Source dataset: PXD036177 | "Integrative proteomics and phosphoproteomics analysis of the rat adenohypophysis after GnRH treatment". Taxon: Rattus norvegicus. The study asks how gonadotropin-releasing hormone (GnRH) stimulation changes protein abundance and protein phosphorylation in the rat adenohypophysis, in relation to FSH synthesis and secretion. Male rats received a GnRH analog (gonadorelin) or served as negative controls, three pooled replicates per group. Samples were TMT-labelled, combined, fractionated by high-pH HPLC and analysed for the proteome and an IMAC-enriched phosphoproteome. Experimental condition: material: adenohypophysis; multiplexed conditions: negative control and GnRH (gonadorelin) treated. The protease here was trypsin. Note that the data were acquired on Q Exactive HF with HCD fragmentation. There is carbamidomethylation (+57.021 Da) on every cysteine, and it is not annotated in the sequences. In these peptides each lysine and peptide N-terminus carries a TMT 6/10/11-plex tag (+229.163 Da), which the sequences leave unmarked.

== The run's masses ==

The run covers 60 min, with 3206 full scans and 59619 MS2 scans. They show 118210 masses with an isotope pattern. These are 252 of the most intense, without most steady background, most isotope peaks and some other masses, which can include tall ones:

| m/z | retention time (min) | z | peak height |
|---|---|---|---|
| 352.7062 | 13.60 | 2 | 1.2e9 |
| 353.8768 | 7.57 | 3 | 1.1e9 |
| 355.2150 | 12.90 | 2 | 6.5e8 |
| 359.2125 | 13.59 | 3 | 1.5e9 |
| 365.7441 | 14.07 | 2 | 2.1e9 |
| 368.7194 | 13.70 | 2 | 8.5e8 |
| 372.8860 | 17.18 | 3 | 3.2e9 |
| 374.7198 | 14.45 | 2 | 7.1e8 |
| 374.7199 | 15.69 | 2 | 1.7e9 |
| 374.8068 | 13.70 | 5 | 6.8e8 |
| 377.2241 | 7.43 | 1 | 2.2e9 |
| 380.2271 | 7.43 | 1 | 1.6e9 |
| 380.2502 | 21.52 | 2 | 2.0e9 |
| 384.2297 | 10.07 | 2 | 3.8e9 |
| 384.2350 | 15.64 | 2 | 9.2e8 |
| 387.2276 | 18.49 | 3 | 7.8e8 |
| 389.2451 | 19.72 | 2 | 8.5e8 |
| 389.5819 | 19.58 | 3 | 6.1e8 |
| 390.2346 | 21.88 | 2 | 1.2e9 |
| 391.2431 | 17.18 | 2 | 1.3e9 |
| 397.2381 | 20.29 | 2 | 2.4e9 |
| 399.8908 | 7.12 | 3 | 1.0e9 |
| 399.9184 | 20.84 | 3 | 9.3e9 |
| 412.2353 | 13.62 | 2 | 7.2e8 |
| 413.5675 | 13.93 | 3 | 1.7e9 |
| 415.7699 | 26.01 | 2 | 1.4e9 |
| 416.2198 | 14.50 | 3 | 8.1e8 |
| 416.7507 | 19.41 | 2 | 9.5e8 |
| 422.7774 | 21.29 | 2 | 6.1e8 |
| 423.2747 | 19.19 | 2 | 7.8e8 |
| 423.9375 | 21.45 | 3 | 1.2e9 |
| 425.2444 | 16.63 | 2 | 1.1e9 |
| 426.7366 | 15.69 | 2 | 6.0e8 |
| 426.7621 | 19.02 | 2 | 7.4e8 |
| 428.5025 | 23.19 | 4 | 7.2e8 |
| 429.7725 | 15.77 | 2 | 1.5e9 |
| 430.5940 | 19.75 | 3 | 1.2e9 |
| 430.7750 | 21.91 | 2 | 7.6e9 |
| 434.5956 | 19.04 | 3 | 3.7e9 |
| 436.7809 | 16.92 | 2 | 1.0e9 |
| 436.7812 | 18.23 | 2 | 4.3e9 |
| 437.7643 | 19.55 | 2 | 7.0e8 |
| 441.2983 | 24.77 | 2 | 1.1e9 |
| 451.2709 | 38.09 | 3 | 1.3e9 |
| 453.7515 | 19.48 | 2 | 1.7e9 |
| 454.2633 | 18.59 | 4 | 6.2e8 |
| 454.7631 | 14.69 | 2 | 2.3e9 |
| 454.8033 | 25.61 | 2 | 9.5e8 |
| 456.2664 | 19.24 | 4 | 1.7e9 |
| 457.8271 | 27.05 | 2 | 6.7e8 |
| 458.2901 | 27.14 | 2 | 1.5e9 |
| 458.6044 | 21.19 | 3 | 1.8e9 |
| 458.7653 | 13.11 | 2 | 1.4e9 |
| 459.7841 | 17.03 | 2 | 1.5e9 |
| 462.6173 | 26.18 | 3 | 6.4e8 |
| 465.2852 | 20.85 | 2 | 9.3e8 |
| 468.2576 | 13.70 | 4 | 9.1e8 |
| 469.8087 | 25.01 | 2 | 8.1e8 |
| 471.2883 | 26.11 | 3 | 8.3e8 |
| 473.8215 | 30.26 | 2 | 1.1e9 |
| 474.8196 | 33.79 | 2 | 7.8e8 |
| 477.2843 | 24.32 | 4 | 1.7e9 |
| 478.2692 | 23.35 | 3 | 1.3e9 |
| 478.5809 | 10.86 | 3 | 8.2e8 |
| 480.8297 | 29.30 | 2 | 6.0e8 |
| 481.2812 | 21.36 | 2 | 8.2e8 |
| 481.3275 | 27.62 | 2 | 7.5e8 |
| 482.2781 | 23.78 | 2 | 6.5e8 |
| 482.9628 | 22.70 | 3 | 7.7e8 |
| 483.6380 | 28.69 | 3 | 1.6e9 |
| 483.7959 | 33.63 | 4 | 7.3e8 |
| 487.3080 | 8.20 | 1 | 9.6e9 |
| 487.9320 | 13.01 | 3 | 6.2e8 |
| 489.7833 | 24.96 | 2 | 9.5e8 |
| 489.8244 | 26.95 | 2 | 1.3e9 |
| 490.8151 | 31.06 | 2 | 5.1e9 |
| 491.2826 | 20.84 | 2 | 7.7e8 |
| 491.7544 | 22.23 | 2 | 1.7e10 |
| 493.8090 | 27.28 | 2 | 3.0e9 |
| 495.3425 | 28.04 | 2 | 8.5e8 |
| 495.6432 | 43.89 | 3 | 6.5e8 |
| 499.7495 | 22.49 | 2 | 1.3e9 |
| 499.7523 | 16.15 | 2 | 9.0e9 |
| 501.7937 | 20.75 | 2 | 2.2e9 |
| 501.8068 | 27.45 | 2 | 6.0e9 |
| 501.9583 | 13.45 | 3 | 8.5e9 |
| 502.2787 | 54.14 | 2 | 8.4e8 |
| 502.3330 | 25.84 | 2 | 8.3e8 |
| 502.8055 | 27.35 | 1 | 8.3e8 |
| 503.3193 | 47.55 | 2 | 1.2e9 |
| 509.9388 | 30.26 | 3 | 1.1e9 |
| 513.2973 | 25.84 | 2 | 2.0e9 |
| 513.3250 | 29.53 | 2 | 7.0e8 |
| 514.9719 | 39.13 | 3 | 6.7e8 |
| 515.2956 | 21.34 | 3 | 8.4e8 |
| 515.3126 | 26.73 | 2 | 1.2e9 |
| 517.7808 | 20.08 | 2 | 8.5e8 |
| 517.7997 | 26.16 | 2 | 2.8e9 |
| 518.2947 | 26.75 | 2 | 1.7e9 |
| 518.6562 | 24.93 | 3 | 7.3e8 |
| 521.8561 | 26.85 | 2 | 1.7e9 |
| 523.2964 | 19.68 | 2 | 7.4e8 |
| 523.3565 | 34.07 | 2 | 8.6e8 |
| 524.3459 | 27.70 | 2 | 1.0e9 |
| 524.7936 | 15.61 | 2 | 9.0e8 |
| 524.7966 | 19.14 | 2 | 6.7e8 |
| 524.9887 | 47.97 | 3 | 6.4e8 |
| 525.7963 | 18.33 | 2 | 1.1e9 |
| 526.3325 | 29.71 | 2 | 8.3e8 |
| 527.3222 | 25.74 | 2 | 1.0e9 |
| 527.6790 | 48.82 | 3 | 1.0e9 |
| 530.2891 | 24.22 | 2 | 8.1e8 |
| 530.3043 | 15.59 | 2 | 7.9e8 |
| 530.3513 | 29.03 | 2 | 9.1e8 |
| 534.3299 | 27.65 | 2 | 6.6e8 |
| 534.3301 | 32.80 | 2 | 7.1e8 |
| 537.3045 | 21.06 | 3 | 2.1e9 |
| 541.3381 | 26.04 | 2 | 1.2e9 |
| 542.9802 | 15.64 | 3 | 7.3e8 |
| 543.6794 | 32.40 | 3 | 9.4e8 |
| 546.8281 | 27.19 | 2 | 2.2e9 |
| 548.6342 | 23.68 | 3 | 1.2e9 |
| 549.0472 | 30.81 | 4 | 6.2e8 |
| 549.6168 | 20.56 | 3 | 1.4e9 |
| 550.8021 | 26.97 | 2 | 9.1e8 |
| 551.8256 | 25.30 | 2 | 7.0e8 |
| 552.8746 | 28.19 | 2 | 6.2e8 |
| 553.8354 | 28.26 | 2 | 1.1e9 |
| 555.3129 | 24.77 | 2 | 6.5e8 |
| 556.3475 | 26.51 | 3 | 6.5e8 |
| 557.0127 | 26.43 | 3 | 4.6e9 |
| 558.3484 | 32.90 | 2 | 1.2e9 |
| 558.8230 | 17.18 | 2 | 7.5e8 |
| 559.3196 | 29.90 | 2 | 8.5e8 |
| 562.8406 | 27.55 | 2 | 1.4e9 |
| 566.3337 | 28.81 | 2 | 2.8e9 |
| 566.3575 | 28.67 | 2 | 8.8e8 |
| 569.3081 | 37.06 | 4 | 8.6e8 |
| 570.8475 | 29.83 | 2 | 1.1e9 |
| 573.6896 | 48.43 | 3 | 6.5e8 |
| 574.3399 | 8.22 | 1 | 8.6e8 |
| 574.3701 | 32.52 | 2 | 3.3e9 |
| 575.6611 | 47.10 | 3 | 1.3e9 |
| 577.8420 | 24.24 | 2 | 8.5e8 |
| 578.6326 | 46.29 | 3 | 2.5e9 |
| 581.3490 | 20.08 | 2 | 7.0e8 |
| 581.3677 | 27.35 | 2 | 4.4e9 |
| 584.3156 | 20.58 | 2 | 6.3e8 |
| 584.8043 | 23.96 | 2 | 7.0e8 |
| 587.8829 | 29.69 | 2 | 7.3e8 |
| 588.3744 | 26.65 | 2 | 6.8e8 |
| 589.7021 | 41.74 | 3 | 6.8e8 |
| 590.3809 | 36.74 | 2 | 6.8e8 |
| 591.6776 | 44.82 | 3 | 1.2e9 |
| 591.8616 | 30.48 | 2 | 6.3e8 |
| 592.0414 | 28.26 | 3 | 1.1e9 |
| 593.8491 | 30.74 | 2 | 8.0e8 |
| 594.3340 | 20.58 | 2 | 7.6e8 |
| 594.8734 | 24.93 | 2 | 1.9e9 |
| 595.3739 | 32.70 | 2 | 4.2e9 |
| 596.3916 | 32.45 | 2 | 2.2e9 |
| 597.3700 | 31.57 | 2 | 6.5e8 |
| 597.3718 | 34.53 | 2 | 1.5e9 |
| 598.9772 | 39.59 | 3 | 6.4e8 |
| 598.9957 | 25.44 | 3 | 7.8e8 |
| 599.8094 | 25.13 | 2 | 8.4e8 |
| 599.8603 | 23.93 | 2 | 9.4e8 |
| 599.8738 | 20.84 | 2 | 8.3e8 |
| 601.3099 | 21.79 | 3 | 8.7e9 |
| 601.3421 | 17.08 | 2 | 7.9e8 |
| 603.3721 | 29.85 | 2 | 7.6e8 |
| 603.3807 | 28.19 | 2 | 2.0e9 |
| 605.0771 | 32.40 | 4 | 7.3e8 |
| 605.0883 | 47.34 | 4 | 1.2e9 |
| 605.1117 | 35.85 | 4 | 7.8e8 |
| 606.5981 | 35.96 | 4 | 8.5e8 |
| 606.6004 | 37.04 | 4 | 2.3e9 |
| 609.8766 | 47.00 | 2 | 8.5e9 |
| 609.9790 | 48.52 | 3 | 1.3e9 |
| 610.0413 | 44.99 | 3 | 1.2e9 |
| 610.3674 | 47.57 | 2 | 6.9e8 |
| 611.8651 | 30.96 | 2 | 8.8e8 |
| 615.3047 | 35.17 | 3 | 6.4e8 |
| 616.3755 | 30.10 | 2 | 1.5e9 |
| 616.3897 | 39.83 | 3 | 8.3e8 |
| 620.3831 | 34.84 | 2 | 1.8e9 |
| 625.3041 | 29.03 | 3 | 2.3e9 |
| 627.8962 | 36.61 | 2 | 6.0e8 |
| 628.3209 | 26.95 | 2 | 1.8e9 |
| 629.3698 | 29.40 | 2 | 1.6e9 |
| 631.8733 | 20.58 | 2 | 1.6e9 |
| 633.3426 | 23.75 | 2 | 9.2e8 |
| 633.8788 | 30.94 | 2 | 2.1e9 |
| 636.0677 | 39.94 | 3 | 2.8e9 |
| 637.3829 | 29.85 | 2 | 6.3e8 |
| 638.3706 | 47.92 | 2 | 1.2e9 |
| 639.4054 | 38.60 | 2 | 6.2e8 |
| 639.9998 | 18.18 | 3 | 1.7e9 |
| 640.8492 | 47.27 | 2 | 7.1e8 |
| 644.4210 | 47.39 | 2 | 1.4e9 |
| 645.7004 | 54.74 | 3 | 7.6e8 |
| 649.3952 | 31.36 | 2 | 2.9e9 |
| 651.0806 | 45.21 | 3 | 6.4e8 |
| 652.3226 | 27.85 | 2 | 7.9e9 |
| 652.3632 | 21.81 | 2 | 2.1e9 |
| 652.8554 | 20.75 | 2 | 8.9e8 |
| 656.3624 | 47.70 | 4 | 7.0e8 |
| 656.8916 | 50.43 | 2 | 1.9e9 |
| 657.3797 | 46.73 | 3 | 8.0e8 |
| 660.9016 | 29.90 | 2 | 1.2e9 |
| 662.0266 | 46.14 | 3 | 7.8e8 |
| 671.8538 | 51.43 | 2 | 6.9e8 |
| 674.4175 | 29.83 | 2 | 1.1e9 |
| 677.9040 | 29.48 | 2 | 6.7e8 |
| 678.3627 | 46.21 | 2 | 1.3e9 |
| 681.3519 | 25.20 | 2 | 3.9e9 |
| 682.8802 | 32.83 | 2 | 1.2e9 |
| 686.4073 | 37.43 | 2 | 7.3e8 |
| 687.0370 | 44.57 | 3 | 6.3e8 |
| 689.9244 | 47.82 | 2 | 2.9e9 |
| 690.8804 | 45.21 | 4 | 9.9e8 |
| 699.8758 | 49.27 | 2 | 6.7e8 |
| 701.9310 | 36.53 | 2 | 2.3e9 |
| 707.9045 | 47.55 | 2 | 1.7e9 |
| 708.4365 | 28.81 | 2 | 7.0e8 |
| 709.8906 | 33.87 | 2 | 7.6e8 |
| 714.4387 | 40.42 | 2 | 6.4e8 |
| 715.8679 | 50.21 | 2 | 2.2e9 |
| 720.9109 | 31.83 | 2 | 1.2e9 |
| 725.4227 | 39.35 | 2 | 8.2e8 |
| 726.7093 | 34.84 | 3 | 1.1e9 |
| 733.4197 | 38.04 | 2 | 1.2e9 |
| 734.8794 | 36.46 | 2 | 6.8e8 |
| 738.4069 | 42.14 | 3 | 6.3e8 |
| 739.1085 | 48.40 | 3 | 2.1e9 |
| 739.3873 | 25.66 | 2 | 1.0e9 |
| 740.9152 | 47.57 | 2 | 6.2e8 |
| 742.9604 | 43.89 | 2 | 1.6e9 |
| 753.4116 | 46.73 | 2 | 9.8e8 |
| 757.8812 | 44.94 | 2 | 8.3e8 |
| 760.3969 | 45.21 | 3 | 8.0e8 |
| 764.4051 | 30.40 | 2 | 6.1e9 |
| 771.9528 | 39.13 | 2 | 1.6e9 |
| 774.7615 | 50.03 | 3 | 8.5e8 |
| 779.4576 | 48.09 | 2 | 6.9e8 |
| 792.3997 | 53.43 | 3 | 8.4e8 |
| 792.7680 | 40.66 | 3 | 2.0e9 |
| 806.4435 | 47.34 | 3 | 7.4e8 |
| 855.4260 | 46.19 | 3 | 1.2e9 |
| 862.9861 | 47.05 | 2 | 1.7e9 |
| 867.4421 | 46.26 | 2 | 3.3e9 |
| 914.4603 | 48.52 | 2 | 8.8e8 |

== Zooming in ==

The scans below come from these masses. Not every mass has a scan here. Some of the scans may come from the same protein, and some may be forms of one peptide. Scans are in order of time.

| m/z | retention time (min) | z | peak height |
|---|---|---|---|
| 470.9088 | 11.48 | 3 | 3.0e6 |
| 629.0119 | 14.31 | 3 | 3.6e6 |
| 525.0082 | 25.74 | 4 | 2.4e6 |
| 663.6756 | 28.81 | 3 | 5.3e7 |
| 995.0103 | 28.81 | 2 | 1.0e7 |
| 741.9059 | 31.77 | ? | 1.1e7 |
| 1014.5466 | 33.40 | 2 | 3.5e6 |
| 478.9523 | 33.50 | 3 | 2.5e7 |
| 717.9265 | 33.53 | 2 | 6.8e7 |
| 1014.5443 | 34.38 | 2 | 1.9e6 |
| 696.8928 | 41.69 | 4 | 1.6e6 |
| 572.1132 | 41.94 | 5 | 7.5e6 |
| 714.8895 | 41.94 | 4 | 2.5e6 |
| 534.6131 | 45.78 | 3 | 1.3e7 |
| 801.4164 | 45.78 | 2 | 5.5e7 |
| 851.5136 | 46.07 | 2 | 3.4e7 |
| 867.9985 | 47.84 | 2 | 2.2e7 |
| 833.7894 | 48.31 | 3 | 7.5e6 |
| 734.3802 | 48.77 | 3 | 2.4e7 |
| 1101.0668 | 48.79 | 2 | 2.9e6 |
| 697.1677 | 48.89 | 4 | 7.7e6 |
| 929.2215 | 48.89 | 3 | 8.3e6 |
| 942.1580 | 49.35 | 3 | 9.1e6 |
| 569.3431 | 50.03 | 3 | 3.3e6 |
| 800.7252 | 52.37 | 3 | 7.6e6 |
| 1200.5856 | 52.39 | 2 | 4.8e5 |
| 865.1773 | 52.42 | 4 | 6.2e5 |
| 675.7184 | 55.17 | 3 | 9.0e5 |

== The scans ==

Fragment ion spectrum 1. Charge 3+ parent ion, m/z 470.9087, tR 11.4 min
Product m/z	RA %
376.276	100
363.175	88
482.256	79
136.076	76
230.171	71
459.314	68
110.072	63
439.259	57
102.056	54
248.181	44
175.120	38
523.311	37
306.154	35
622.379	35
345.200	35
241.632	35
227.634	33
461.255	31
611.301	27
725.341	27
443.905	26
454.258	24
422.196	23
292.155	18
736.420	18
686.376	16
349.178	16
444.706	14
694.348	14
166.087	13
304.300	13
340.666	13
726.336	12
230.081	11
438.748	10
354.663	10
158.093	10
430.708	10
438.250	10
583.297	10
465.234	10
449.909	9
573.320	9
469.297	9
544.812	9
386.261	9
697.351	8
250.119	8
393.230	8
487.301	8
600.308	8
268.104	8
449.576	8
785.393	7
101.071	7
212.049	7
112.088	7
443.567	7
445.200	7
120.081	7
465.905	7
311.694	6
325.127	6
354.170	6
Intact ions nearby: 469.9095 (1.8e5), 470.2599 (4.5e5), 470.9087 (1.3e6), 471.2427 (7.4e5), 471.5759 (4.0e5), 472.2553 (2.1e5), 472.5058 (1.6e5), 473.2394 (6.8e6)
Assignment: DHENYM(+15.99)K [99%]
Explained peaks: immonium E at 102.056, immonium H at 110.072, immonium Y at 136.076, whole tag at 230.171, b2²⁺ at 241.632, b3²⁺ at 306.154, b1 at 345.200, b4-H2O²⁺ at 354.170, b4-NH3²⁺ at 354.663, b4²⁺ at 363.175, y1 at 376.276, b5²⁺ at 444.706, prec-CH4SO³⁺ at 449.576, prec-CH4SO³⁺ iso1 at 449.909, a2 at 454.258, y2-CH4SO at 459.314, y5²⁺ at 465.234, b2 at 482.256, y2 at 523.311, b3 at 611.301, y3-CH4SO at 622.379, y3 at 686.376, a4 at 697.351, b4 at 725.341, y4-CH4SO at 736.420

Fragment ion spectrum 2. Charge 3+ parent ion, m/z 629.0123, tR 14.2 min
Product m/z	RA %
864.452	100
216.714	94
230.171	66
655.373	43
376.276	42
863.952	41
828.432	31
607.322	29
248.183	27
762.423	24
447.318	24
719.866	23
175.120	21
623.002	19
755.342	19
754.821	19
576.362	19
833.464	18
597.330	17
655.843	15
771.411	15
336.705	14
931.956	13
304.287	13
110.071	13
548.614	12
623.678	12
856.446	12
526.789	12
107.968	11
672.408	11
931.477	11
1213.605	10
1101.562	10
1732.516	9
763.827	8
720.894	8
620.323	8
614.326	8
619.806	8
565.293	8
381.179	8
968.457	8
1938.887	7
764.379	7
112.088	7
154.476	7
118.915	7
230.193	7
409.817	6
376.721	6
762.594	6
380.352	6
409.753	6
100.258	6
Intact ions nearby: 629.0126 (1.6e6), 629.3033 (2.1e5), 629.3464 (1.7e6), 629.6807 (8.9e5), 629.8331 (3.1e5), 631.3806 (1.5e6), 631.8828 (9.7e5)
Assignment: NTARPPGEAGEEAK [99%]
Explained peaks: immonium R-NH3 at 112.088, whole tag at 230.171, b4²⁺ at 336.705, y1 at 376.276, b5-NH3²⁺ at 376.721, internal-PPGE at 381.179, y2 at 447.318, b8²⁺ at 526.789, y3 at 576.362, y10²⁺ at 607.322, prec-H2O³⁺ at 623.002, b4-NH3 at 655.373, b4 at 672.408, b12²⁺ at 719.866, y12²⁺ at 720.894, y5 at 762.423, y13²⁺ at 771.411, y6 at 833.464

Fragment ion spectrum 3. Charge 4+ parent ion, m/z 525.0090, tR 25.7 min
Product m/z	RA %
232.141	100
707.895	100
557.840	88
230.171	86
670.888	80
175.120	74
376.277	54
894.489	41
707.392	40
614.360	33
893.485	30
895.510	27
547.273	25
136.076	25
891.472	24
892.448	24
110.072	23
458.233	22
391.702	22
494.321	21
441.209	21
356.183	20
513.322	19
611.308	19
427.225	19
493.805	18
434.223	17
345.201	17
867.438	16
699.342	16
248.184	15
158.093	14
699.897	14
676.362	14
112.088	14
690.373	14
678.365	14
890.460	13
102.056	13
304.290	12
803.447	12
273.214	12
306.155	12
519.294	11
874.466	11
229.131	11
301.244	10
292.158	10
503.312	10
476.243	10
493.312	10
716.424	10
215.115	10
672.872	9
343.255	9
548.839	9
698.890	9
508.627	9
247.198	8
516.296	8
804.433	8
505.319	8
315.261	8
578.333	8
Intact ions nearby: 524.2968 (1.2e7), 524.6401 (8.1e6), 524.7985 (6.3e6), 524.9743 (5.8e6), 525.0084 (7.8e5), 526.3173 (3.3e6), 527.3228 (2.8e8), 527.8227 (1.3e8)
Assignment: HDEIEYDVPCHLQGR [90%]
Explained peaks: immonium E at 102.056, immonium H at 110.072, immonium R-NH3 at 112.088, immonium Y at 136.076, y1-NH3 at 158.093, y1 at 175.120, y2-NH3 at 215.115, whole tag at 230.171, y2 at 232.141, b3²⁺ at 306.155, b5²⁺ at 427.225, y7²⁺ at 434.223, b3 at 611.308, y7 at 867.438

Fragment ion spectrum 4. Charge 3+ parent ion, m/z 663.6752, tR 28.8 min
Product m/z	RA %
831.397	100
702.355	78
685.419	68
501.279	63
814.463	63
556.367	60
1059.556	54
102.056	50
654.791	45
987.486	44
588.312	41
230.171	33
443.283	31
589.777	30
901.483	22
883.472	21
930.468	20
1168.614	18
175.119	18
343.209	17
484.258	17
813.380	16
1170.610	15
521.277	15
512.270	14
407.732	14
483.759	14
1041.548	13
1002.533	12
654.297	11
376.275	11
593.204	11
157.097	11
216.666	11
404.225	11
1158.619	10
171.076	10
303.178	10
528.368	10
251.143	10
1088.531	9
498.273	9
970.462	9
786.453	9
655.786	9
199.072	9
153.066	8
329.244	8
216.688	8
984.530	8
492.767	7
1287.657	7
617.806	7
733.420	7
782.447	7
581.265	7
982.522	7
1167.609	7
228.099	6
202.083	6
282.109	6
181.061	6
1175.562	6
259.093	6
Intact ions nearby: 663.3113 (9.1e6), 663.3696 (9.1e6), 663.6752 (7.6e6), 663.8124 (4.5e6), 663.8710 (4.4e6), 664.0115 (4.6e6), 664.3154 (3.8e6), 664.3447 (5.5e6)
Assignment: VNLEESTGVENSPTGAR [99%]
Explained peaks: immonium E at 102.056, internal-GV at 157.097, y1 at 175.119, internal-NS at 202.083, whole tag at 230.171, y5²⁺ at 251.143, internal-EE at 259.093, y3 at 303.178, b1 at 329.244, y4 at 404.225, b2 at 443.283, y5-NH3 at 484.258, y5 at 501.279, a3 at 528.368, b3 at 556.367, y6 at 588.312, y7 at 702.355, y8-H2O at 813.380, y8 at 831.397, b6-H2O at 883.472, b6 at 901.483, y9 at 930.468, y10-NH3 at 970.462, b7-H2O at 984.530, y10 at 987.486, b7 at 1002.533, b8-H2O at 1041.548, b8 at 1059.556, y11 at 1088.531, b9 at 1158.619, y12 at 1175.562, b10 at 1287.657

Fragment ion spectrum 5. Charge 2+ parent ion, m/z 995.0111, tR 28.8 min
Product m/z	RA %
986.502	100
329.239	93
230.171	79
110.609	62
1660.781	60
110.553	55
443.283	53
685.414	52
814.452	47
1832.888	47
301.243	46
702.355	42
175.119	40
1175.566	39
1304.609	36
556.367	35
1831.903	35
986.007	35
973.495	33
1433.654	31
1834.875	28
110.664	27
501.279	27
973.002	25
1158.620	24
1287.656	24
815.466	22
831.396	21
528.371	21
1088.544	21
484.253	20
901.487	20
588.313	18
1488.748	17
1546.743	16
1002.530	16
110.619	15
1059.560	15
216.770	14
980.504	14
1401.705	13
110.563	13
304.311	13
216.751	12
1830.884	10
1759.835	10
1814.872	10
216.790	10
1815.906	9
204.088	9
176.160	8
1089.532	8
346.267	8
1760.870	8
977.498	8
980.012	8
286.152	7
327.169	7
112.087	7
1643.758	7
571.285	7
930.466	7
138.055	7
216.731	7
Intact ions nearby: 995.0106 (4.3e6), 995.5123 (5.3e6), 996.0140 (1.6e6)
Same neutral mass as scan 4, in a different charge state and at about the same time. Recurring here: scan 4's y1, y5, y6, y7, y8, y9, y11 and y12.
Assignment: VNLEESTGVENSPTGAR [99%]
Explained peaks: immonium R-NH3 at 112.087, y1 at 175.119, whole tag at 230.171, y3-NH3 at 286.152, a1 at 301.243, internal-PTGA at 327.169, b1 at 329.239, b2 at 443.283, y5-NH3 at 484.253, y5 at 501.279, a3 at 528.371, b3 at 556.367, y6-NH3 at 571.285, y6 at 588.313, b4 at 685.414, y7 at 702.355, b5 at 814.452, y8 at 831.396, b6 at 901.487, y9 at 930.466, prec-H2O²⁺ at 986.007, prec-NH3²⁺ at 986.502, b7 at 1002.530, b8 at 1059.560, y11 at 1088.544, b9 at 1158.620, y12 at 1175.566, b10 at 1287.656, y13 at 1304.609, b11 at 1401.705, y14 at 1433.654, b12 at 1488.748, y15 at 1546.743, y16-NH3 at 1643.758, y16 at 1660.781

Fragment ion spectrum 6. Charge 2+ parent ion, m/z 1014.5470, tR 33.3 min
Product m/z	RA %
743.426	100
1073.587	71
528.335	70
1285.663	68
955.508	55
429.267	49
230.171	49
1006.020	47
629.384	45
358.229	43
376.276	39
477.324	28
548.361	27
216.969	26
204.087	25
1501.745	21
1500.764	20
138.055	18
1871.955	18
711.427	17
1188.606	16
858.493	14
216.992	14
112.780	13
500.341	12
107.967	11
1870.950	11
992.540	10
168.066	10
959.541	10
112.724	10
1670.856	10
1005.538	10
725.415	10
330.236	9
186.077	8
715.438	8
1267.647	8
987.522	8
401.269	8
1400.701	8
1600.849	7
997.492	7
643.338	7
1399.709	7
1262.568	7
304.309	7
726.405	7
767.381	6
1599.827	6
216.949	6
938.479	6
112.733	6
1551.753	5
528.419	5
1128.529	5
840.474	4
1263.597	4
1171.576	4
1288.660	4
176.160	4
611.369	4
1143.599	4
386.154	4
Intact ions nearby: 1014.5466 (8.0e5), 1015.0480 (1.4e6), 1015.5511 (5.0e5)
Assignment: QATGRFEEDFIEK [60%]; alternatively other [40%]
Explained peaks: whole tag at 230.171, a1 at 330.236, b1 at 358.229, y1 at 376.276, a2 at 401.269, b2 at 429.267, y8²⁺ at 643.338, a5 at 715.438, b5-H2O at 725.415, b5-NH3 at 726.405, b5 at 743.426, prec-H2O²⁺ at 1005.538, prec-NH3²⁺ at 1006.020, b9 at 1263.597, y8-H2O at 1267.647, y8 at 1285.663, y11 at 1599.827, y12 at 1670.856

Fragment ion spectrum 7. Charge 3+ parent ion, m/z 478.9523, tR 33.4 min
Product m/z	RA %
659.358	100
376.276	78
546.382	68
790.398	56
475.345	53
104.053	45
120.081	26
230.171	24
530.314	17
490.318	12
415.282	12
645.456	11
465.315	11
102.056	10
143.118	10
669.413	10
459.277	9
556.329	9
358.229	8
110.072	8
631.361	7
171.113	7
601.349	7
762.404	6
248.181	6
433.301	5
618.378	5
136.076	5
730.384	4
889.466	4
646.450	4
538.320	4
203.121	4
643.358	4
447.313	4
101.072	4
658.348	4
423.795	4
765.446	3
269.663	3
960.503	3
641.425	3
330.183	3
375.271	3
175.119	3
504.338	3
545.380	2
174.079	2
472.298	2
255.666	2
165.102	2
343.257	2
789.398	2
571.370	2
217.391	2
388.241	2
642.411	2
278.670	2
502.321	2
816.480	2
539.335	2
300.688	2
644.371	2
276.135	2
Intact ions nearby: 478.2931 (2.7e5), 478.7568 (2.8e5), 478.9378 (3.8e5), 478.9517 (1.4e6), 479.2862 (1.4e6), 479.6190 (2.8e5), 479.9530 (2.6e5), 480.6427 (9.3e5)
Assignment: GTAAEMVAVK [99%]
Explained peaks: immonium E at 102.056, immonium M at 104.053, internal-VA-CO at 143.118, internal-VA at 171.113, whole tag at 230.171, y1 at 376.276, b2 at 388.241, b3 at 459.277, y2 at 475.345, a4 at 502.321, b4 at 530.314, y3 at 546.382, a5 at 631.361, y4 at 645.456, b5 at 659.358, a6 at 762.404, b6 at 790.398, b7 at 889.466, b8 at 960.503

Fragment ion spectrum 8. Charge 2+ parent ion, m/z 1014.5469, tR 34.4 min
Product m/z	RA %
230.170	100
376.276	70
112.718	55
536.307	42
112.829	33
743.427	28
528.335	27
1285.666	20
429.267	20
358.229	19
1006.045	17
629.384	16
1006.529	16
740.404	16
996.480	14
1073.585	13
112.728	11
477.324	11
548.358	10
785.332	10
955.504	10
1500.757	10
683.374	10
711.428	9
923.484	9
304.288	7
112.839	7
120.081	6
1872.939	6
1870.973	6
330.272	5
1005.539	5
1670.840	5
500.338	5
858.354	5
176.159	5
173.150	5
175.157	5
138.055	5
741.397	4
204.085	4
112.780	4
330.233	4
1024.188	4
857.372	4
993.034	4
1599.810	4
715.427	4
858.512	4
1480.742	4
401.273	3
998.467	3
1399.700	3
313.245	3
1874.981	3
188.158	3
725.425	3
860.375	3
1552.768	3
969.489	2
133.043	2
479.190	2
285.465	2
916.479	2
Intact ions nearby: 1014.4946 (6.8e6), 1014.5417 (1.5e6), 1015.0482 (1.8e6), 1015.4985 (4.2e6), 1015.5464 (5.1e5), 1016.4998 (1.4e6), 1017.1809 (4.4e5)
Assignment: QATGRFEEDFIEK [55%]; alternatively other [45%]
Explained peaks: immonium F at 120.081, whole tag at 230.170, a1 at 330.233, b1 at 358.229, y1 at 376.276, a2 at 401.273, b2 at 429.267, b5-H2O at 725.425, b5 at 743.427, prec-H2O²⁺ at 1005.539, prec-NH3²⁺ at 1006.045, y8 at 1285.666, y10-H2O at 1480.742, y11 at 1599.810, y12 at 1670.840

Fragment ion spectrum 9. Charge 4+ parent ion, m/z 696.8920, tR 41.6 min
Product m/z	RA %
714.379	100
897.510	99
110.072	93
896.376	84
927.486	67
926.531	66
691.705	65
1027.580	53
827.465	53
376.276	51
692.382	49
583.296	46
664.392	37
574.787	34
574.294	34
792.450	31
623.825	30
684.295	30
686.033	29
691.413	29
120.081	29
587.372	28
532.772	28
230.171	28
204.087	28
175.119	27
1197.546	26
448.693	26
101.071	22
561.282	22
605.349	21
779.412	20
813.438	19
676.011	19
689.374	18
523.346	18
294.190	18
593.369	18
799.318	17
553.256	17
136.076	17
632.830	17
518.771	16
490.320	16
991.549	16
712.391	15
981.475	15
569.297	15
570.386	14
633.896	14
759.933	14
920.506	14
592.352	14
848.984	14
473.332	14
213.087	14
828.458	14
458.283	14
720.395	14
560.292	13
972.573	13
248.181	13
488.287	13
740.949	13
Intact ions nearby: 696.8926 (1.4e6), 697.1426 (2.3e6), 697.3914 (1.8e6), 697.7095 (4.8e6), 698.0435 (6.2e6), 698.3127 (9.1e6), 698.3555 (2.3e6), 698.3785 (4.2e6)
Assignment: YISAQQAPSEVDLEQYKK [99%]
Explained peaks: immonium Q at 101.071, immonium Y at 136.076, whole tag at 230.171, y1 at 376.276, y6²⁺ at 633.896, b4 at 664.392, y7²⁺ at 691.413, prec-H2O⁴⁺ at 692.382, y8²⁺ at 740.949, b5 at 792.450, y10²⁺ at 848.984, y11²⁺ at 897.510, b6 at 920.506, b7 at 991.549

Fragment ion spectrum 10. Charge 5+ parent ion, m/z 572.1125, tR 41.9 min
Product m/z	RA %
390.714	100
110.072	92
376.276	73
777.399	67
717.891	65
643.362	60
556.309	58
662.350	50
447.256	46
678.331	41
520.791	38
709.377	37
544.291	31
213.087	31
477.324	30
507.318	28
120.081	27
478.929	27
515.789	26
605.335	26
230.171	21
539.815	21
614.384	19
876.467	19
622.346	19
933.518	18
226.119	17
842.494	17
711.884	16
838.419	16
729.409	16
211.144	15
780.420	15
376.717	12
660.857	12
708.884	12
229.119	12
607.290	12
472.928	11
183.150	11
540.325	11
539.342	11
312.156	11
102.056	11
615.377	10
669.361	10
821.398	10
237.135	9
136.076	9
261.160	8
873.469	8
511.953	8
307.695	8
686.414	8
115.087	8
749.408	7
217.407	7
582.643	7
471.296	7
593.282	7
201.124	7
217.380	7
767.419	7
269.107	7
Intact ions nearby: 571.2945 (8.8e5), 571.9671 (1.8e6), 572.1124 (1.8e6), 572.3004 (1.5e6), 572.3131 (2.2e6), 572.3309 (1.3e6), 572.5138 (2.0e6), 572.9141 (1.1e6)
Assignment: GGAEVHIFAPDVPQMHVIDHTK [99%]
Explained peaks: immonium E at 102.056, immonium H at 110.072, immonium F at 120.081, internal-EV-CO at 201.124, internal-PD at 213.087, internal-PQ at 226.119, internal-EV at 229.119, whole tag at 230.171, internal-VH at 237.135, internal-IF at 261.160, internal-MH at 269.107, y3²⁺ at 307.695, internal-PDV at 312.156, y1 at 376.276, b6²⁺ at 390.714, b7²⁺ at 447.256, y2 at 477.324, y10³⁺ at 478.929, y11³⁺ at 511.953, b8²⁺ at 520.791, y7²⁺ at 539.815, b4 at 544.291, b9²⁺ at 556.309, y13³⁺ at 582.643, y8²⁺ at 605.335, y3 at 614.384, b5 at 643.362, y9-NH3²⁺ at 660.857, b11²⁺ at 662.350, y9²⁺ at 669.361, y10-H2O²⁺ at 708.884, y10-NH3²⁺ at 709.377, b12²⁺ at 711.884, y10²⁺ at 717.891, y4 at 729.409, y11²⁺ at 767.419, b6 at 780.420, y5 at 842.494, y13²⁺ at 873.469

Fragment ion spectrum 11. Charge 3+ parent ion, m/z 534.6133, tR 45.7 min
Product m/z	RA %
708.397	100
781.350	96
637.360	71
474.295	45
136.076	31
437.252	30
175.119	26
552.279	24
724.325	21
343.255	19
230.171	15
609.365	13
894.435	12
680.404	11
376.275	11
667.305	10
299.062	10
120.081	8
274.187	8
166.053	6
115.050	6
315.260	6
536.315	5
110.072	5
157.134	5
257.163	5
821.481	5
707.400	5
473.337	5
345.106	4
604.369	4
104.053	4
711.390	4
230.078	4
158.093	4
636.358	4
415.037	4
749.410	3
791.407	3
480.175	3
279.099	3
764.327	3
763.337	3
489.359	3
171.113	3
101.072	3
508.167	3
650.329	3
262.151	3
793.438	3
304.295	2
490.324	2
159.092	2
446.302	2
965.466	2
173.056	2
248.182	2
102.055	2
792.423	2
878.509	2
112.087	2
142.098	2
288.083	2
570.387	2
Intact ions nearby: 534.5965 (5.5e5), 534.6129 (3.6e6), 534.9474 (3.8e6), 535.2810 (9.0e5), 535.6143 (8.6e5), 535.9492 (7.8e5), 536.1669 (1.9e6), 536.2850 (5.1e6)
Assignment: LMYAIGGDDYVR [99%]
Explained peaks: immonium M at 104.053, immonium R-NH3 at 112.087, internal-GG at 115.050, immonium Y at 136.076, y1-NH3 at 158.093, internal-IG at 171.113, internal-GD at 173.056, y1 at 175.119, internal-GGD at 230.078, whole tag at 230.171, y2-NH3 at 257.163, y2 at 274.187, internal-DY at 279.099, internal-GDD at 288.083, a1 at 315.260, b1 at 343.255, internal-GGDD at 345.106, y3 at 437.252, a2 at 446.302, b2 at 474.295, y4 at 552.279, a3 at 609.365, b3 at 637.360, y5 at 667.305, a4 at 680.404, b4 at 708.397, y6 at 724.325, y7-H2O at 763.337, y7-NH3 at 764.327, y7 at 781.350, b5 at 821.481, b6 at 878.509, y8 at 894.435, y9 at 965.466

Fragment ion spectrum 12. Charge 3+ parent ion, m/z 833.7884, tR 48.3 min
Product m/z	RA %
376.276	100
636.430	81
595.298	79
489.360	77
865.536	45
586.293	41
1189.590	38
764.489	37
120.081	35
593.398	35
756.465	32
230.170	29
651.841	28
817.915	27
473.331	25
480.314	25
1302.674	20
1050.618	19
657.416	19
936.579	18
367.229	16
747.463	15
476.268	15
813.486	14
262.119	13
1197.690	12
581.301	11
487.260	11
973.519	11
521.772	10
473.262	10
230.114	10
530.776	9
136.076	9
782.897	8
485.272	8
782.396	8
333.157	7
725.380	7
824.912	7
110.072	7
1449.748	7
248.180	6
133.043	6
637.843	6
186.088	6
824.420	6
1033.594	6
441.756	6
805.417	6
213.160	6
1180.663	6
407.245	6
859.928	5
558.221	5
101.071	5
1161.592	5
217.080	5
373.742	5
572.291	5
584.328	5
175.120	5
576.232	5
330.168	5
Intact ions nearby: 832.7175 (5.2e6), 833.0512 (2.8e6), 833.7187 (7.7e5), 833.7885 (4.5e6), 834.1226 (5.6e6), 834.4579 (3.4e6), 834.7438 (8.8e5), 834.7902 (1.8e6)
Assignment: HILYGCSEIFNATQFIK [99%]
Explained peaks: immonium Q at 101.071, immonium H at 110.072, immonium F at 120.081, immonium C(cam) at 133.043, immonium Y at 136.076, internal-NA at 186.088, internal-TQ at 230.114, whole tag at 230.170, internal-FN at 262.119, internal-SEI at 330.168, internal-FNA at 333.157, b1 at 367.229, y1 at 376.276, b5²⁺ at 407.245, b2 at 480.314, b6²⁺ at 487.260, y2 at 489.360, b7-H2O²⁺ at 521.772, b7²⁺ at 530.776, b8-H2O²⁺ at 586.293, b3 at 593.398, b8²⁺ at 595.298, y3 at 636.430, b9²⁺ at 651.841, b10²⁺ at 725.380, y4-NH3 at 747.463, b4 at 756.465, y4 at 764.489, b11²⁺ at 782.396, b11²⁺ iso1 at 782.897, b5 at 813.486, b12²⁺ at 817.915, b13-NH3²⁺ at 859.928, y5 at 865.536, y6 at 936.579, b6 at 973.519, y7-NH3 at 1033.594, y7 at 1050.618, a8 at 1161.592, y8-NH3 at 1180.663, b8 at 1189.590, y8 at 1197.690, b9 at 1302.674, b10 at 1449.748

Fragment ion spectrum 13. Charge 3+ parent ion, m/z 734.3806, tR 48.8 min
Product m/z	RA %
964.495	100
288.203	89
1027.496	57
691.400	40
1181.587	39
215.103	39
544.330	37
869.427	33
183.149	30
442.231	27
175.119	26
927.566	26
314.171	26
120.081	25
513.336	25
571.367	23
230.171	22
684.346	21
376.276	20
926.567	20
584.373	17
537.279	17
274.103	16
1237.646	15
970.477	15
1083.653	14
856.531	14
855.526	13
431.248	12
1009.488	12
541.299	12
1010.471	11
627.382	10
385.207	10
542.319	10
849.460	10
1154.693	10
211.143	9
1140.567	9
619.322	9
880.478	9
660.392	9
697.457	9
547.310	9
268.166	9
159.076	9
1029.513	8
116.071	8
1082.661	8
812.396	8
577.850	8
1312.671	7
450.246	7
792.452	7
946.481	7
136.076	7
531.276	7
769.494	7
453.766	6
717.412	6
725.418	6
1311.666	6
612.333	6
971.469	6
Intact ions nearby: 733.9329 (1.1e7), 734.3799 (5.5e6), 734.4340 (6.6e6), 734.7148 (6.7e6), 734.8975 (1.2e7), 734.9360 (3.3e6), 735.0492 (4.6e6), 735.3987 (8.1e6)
Assignment: NSLFTGDPLGTGQFSFQR [99%]
Explained peaks: immonium F at 120.081, internal-TG at 159.076, y1 at 175.119, internal-PL-CO at 183.149, internal-PL at 211.143, whole tag at 230.171, internal-PLG at 268.166, internal-TGD at 274.103, b2 at 431.248, y3 at 450.246, y4 at 537.279, b3 at 544.330, y11²⁺ at 619.322, y5 at 684.346, b4 at 691.400, b5 at 792.452, y6 at 812.396, b6 at 849.460, y7 at 869.427, b7-H2O at 946.481, b7 at 964.495, y8 at 970.477, y9-H2O at 1009.488, y9-NH3 at 1010.471, y9 at 1027.496, y10 at 1140.567, y11 at 1237.646

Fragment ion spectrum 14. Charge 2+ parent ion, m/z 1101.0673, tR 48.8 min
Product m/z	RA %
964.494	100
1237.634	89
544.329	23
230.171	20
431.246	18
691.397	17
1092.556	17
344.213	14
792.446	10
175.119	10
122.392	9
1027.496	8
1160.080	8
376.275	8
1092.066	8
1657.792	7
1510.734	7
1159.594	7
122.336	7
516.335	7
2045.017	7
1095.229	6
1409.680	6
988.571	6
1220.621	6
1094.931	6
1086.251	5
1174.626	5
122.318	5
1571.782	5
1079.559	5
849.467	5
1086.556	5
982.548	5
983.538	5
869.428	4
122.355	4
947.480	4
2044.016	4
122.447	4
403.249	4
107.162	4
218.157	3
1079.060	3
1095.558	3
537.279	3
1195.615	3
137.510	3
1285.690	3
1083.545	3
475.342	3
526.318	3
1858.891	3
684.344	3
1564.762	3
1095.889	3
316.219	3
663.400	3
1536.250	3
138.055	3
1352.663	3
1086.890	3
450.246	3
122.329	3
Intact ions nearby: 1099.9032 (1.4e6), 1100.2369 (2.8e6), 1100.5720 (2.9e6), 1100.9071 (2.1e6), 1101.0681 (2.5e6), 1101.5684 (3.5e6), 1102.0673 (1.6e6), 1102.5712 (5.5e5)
The same neutral mass as scan 13, at another charge and at about the same time. Shared peaks include that scan's b7, y1, y3, y4, y5, y7, y9 and y11.
Assignment: NSLFTGDPLGTGQFSFQR [99%]
Explained peaks: y1 at 175.119, whole tag at 230.171, a1 at 316.219, b1 at 344.213, a2 at 403.249, b2 at 431.246, y3 at 450.246, a3 at 516.335, b3-H2O at 526.318, y4 at 537.279, b3 at 544.329, a4 at 663.400, y5 at 684.344, b4 at 691.397, b5 at 792.446, b6 at 849.467, y7 at 869.428, b7 at 964.494, y9 at 1027.496, prec-H2O²⁺ at 1092.066, prec-NH3²⁺ at 1092.556, b9 at 1174.626, y11 at 1237.634, y12 at 1352.663, y13 at 1409.680, y14 at 1510.734, y15 at 1657.792

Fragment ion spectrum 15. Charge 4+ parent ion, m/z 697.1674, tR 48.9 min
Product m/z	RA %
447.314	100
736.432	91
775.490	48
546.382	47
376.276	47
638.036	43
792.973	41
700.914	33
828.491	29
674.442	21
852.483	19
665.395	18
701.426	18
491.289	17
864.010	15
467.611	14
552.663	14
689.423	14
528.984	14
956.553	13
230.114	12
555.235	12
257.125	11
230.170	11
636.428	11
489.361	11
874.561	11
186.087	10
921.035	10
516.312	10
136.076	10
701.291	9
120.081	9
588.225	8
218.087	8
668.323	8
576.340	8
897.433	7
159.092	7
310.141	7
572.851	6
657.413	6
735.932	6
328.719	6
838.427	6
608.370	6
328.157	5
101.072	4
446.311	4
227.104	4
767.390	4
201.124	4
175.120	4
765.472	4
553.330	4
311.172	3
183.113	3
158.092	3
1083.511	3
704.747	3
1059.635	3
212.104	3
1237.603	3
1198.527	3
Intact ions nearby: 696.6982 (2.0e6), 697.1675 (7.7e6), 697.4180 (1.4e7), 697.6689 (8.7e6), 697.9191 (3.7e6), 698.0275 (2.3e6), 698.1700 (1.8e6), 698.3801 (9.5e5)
Assignment: SKLEDIANAALAANAVTQVAK [99%]
Explained peaks: immonium Q at 101.072, internal-AN-CO at 158.092, internal-VT-H2O at 183.113, internal-AN at 186.087, internal-VT at 201.124, internal-TQ-H2O at 212.104, internal-TQ at 230.114, whole tag at 230.170, internal-ANA at 257.125, y1 at 376.276, y2 at 447.314, b5²⁺ at 516.312, y3 at 546.382, b6²⁺ at 572.851, b7²⁺ at 608.370, y4-NH3 at 657.413, b8²⁺ at 665.395, y4 at 674.442, b9²⁺ at 700.914, b10²⁺ at 736.432, y5 at 775.490, b11²⁺ at 792.973, b12²⁺ at 828.491, b13²⁺ at 864.010, y6 at 874.561, b14²⁺ at 921.035, b15²⁺ at 956.553, y8 at 1059.635

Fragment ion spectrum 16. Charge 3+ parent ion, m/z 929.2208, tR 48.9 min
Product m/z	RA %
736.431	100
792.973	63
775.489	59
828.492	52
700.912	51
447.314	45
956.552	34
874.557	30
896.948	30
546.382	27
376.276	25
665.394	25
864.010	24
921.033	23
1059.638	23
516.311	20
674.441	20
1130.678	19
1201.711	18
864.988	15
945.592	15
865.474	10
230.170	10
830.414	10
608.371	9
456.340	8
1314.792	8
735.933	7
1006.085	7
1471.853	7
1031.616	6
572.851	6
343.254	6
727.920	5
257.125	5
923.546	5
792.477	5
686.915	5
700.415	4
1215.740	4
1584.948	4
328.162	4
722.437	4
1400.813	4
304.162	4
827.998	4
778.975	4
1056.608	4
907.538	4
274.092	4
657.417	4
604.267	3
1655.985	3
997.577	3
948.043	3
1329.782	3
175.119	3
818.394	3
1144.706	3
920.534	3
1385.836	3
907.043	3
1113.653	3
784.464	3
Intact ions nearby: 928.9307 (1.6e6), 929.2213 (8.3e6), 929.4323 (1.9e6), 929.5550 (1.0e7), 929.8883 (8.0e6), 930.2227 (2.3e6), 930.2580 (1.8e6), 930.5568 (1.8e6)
Same neutral mass as scan 15, at another charge and at about the same time. Shared peaks include that scan's b15²⁺, y1, y2, y3, y4, y5, y6 and y8.
Assignment: SKLEDIANAALAANAVTQVAK [99%]
Explained peaks: whole tag at 230.170, internal-ANA at 257.125, internal-ANAA at 328.162, y1 at 376.276, y2 at 447.314, b5²⁺ at 516.311, y3 at 546.382, b6²⁺ at 572.851, b7²⁺ at 608.371, y4-NH3 at 657.417, b8²⁺ at 665.394, y4 at 674.441, b9²⁺ at 700.912, b10-NH3²⁺ at 727.920, b10²⁺ at 736.431, y5 at 775.489, b11-NH3²⁺ at 784.464, b11²⁺ at 792.973, b12²⁺ at 828.492, b13²⁺ at 864.010, y6 at 874.557, b14²⁺ at 921.033, prec-NH3³⁺ at 923.546, y7 at 945.592, b15-NH3²⁺ at 948.043, b15²⁺ at 956.552, b16-NH3²⁺ at 997.577, b16²⁺ at 1006.085, b5 at 1031.616, b17²⁺ at 1056.608, y8 at 1059.638, y9-NH3 at 1113.653, y9 at 1130.678, b6 at 1144.706, y10 at 1201.711, b7 at 1215.740, y11 at 1314.792, b8 at 1329.782, y12 at 1385.836, b9 at 1400.813, b10 at 1471.853, b11 at 1584.948, b12 at 1655.985

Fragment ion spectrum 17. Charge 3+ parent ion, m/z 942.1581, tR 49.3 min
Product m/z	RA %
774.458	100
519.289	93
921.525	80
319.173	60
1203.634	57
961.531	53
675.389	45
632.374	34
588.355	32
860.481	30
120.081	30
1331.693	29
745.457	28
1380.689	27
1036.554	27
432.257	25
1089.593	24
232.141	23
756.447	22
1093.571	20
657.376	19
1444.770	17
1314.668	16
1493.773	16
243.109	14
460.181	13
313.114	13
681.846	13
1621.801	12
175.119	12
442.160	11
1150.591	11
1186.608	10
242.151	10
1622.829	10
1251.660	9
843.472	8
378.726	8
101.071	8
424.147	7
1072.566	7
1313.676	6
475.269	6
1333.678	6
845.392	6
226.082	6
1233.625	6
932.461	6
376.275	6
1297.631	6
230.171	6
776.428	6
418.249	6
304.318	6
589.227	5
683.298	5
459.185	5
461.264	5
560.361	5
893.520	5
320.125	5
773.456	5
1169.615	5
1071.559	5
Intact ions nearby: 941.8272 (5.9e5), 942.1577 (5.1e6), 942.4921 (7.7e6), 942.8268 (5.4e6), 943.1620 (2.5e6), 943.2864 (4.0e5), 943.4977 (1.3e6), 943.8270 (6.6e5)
Assignment: STGLSVFN(+0.98)GGTELQNQTDLLSLSGR [99%]
Explained peaks: immonium Q at 101.071, immonium F at 120.081, y1 at 175.119, whole tag at 230.171, y2 at 232.141, internal-LQ at 242.151, internal-QN at 243.109, y3 at 319.173, internal-FN(+0.98)G at 320.125, b2 at 418.249, y4 at 432.257, internal-NQTD at 459.185, b3 at 475.269, y5 at 519.289, a4 at 560.361, b4 at 588.355, y6 at 632.374, b5-H2O at 657.376, b5 at 675.389, y7 at 745.457, b6-H2O at 756.447, b6 at 774.458, y8 at 860.481, b7 at 921.525, y9 at 961.531, b8 at 1036.554, y10-NH3 at 1072.566, y10 at 1089.593, b9 at 1093.571, b10 at 1150.591, y11-NH3 at 1186.608, y11 at 1203.634, b11-H2O at 1233.625, y12-H2O at 1313.676, y12-NH3 at 1314.668, y12 at 1331.693, b12 at 1380.689, y13 at 1444.770, b13 at 1493.773

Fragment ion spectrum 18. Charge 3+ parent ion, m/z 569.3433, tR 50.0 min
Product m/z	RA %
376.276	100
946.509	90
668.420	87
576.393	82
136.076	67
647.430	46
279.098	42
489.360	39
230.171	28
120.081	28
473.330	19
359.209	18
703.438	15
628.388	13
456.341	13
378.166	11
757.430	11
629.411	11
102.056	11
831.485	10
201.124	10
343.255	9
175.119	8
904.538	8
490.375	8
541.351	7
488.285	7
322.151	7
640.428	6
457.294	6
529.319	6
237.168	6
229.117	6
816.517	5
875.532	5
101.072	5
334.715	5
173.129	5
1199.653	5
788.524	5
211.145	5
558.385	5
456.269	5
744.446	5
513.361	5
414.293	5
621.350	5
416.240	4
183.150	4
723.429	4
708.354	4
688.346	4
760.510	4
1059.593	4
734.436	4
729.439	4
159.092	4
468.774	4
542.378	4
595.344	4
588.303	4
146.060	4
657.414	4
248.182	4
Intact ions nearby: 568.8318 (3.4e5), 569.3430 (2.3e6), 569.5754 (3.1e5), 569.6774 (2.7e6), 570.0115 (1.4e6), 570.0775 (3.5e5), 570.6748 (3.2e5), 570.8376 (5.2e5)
Assignment: EPLVYDLASLK [99%]
Explained peaks: immonium E at 102.056, immonium Y at 136.076, internal-SL-CO at 173.129, internal-PL-CO at 183.150, internal-SL at 201.124, internal-PL at 211.145, internal-DL at 229.117, whole tag at 230.171, internal-YD at 279.098, b1 at 359.209, y1 at 376.276, internal-VYD at 378.166, b2 at 456.269, y2 at 489.360, a3 at 541.351, y3-H2O at 558.385, y3 at 576.393, internal-PLVYD at 588.303, y4-H2O at 629.411, a4 at 640.428, y4 at 647.430, b4 at 668.420, y5 at 760.510, b5 at 831.485, y6 at 875.532, b6 at 946.509, b7 at 1059.593, b9-H2O at 1199.653

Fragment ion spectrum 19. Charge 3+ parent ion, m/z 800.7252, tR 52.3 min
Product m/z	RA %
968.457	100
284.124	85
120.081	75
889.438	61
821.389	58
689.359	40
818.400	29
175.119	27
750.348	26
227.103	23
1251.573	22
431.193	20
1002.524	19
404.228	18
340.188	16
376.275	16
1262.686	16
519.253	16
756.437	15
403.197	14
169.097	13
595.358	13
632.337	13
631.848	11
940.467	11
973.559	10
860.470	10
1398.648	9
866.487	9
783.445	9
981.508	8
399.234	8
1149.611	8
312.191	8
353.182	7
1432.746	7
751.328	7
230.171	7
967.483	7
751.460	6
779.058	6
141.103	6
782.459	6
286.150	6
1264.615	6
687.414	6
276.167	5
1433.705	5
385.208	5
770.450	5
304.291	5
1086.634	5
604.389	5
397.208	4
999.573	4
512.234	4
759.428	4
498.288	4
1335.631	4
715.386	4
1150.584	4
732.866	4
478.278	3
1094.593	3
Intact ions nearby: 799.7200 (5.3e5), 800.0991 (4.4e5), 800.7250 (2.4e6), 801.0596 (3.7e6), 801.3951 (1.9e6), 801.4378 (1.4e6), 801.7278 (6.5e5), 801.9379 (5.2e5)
Assignment: EFEDAFPADFIAEGIDQTR [99%]
Explained peaks: immonium F at 120.081, internal-PA-CO at 141.103, internal-PA at 169.097, y1 at 175.119, whole tag at 230.171, y2 at 276.167, internal-PAD at 284.124, y3 at 404.228, internal-DAFP at 431.193, y4 at 519.253, y5 at 632.337, y6 at 689.359, b4 at 750.348, y7 at 818.400, b5 at 821.389, y8 at 889.438, a6 at 940.467, b6 at 968.457, y9 at 1002.524, b9 at 1251.573, y11 at 1264.615, b10 at 1398.648

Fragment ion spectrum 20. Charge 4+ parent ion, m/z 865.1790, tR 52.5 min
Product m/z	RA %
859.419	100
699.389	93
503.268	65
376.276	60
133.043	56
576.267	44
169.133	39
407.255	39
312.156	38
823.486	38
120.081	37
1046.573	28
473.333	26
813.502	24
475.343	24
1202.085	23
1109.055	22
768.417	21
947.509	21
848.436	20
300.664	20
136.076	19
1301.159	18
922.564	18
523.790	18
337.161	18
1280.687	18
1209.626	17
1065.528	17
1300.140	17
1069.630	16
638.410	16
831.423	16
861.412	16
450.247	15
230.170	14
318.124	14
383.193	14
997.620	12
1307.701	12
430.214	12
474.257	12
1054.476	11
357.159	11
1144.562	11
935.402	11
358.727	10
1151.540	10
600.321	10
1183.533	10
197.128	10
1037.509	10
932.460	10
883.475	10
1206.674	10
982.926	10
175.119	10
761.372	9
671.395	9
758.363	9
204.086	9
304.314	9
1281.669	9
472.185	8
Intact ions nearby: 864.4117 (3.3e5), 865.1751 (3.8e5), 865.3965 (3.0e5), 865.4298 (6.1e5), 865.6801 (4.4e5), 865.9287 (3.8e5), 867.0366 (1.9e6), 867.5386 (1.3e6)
Assignment: DSAPVCPVDASGCFTEEVTHFVGQYVK [99%]
Explained peaks: immonium F at 120.081, immonium C(cam) at 133.043, immonium Y at 136.076, internal-PV-CO at 169.133, internal-PV at 197.128, whole tag at 230.170, internal-PVD at 312.156, internal-PVC at 357.159, y1 at 376.276, internal-PVDA at 383.193, internal-CPVD at 472.185, y2 at 475.343, b3 at 503.268, b4 at 600.321, y3 at 638.410, a5 at 671.395, b5 at 699.389, y11²⁺ at 768.417, y5 at 823.486, a6 at 831.423, b6 at 859.419, y13²⁺ at 883.475, y6 at 922.564, b8-H2O at 1037.509, y16²⁺ at 1065.528, y7 at 1069.630, y17²⁺ at 1109.055, y18²⁺ at 1144.562, y19²⁺ at 1202.085, y8 at 1206.674, y21²⁺ at 1300.140

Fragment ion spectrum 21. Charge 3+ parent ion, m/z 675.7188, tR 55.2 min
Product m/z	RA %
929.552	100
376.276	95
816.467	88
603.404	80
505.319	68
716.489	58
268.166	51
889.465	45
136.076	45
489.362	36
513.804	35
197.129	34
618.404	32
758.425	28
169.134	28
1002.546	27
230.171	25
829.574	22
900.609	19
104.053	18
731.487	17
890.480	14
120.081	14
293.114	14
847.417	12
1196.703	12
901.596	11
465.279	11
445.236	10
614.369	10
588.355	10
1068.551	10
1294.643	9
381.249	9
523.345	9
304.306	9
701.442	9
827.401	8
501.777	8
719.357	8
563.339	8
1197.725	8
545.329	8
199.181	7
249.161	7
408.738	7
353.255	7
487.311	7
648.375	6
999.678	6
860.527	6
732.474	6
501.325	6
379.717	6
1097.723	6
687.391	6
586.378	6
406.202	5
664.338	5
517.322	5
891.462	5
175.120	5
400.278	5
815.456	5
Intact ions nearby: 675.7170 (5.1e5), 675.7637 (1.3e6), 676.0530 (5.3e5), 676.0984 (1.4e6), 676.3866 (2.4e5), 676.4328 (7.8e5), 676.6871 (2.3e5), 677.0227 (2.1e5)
Assignment: EGLGTAMLYELIEK [99%]
Explained peaks: immonium M at 104.053, immonium Y at 136.076, whole tag at 230.171, y1 at 376.276, y2-H2O at 487.311, a3 at 501.325, y2 at 505.319, y3 at 618.404, b5 at 687.391, y4 at 731.487, b6 at 758.425, y5 at 860.527, b7 at 889.465, b8 at 1002.546
Apparently also in the isolation window: AVTSLDLPVAIINLK, 3+, precursor 675.76. Ions: b2 at 400.278, y2 at 489.362, b4 at 588.355, y3 at 603.404, b5 at 701.442, y4 at 716.489, b6 at 816.467, y5 at 829.574, y6 at 900.609, b7 at 929.552, y7 at 999.678, b10 at 1196.703

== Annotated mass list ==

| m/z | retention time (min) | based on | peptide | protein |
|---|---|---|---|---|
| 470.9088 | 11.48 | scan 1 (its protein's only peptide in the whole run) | DHENYM(+15.99)K | Pcmtd1 (rests on one peptide) |
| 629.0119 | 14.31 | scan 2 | NTARPPGEAGEEAK | Heca |
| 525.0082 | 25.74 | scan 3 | HDEIEYDVPCHLQGR | Heca |
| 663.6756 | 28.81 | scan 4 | VNLEESTGVENSPTGAR | Scfd1 |
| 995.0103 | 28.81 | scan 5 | VNLEESTGVENSPTGAR | Scfd1 |
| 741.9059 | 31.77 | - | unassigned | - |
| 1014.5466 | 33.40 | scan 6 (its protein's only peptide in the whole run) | QATGRFEEDFIEK (uncertain) | Snx33, if the peptide is right (rests on one peptide) |
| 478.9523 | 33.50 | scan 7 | GTAAEMVAVK | Scfd1 |
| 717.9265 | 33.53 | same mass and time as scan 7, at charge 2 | GTAAEMVAVK | Scfd1 |
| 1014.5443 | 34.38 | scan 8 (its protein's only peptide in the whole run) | QATGRFEEDFIEK (uncertain) | Snx33, if the peptide is right (rests on one peptide) |
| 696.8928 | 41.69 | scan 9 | YISAQQAPSEVDLEQYKK | Scfd1 |
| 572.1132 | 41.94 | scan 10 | GGAEVHIFAPDVPQMHVIDHTK | ES1 protein homolog, mitochondrial (P56571) |
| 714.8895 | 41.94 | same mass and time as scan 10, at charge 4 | GGAEVHIFAPDVPQMHVIDHTK | ES1 protein homolog, mitochondrial (P56571) |
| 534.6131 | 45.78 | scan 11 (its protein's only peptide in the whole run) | LMYAIGGDDYVR | Pcyox1 (rests on one peptide) |
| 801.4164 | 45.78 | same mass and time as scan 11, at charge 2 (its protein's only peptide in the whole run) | LMYAIGGDDYVR | Pcyox1 (rests on one peptide) |
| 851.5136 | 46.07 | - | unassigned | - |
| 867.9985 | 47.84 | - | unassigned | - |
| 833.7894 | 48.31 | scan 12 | HILYGCSEIFNATQFIK | Scfd1 |
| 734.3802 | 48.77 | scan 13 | NSLFTGDPLGTGQFSFQR | Scfd1 |
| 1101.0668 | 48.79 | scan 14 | NSLFTGDPLGTGQFSFQR | Scfd1 |
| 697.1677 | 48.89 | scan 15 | SKLEDIANAALAANAVTQVAK | Scfd1 |
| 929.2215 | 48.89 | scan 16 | SKLEDIANAALAANAVTQVAK | Scfd1 |
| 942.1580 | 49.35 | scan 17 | STGLSVFN(+0.98)GGTELQNQTDLLSLSGR | Iars1 |
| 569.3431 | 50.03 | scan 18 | EPLVYDLASLK | Rnf25 |
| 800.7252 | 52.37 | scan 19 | EFEDAFPADFIAEGIDQTR | Iars1 |
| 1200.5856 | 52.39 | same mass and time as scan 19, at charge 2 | EFEDAFPADFIAEGIDQTR | Iars1 |
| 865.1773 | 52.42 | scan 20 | DSAPVCPVDASGCFTEEVTHFVGQYVK | Iars1 |
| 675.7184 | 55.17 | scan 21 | EGLGTAMLYELIEK | Rnf25 |

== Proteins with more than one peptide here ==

- Scans 2 and 3: 2 peptides of Hdc homolog, cell cycle regulator (Heca, F1M590). These scans cover residues 210-223 and 425-439 of its 543 residues.
- Scans 4, 5, 7, 9, 12, 13, 14, 15 and 16: 6 peptides of Sec1 family domain-containing protein 1 (Scfd1, Q62991). These scans cover residues 120-140, 210-219, 233-250, 287-303, 456-473 and 613-629 of its 637 residues.
- Scans 17, 19 and 20: 3 peptides of Isoleucine--tRNA ligase, cytoplasmic (Iars1, F1LS86). These scans cover residues 345-371, 547-565 and 1126-1150 of its 1262 residues.
- Scans 18 and 21: 2 peptides of Ring finger protein 25 (Rnf25, A0ABK0LA20). These scans cover residues 107-120 and 199-209 of its 455 residues.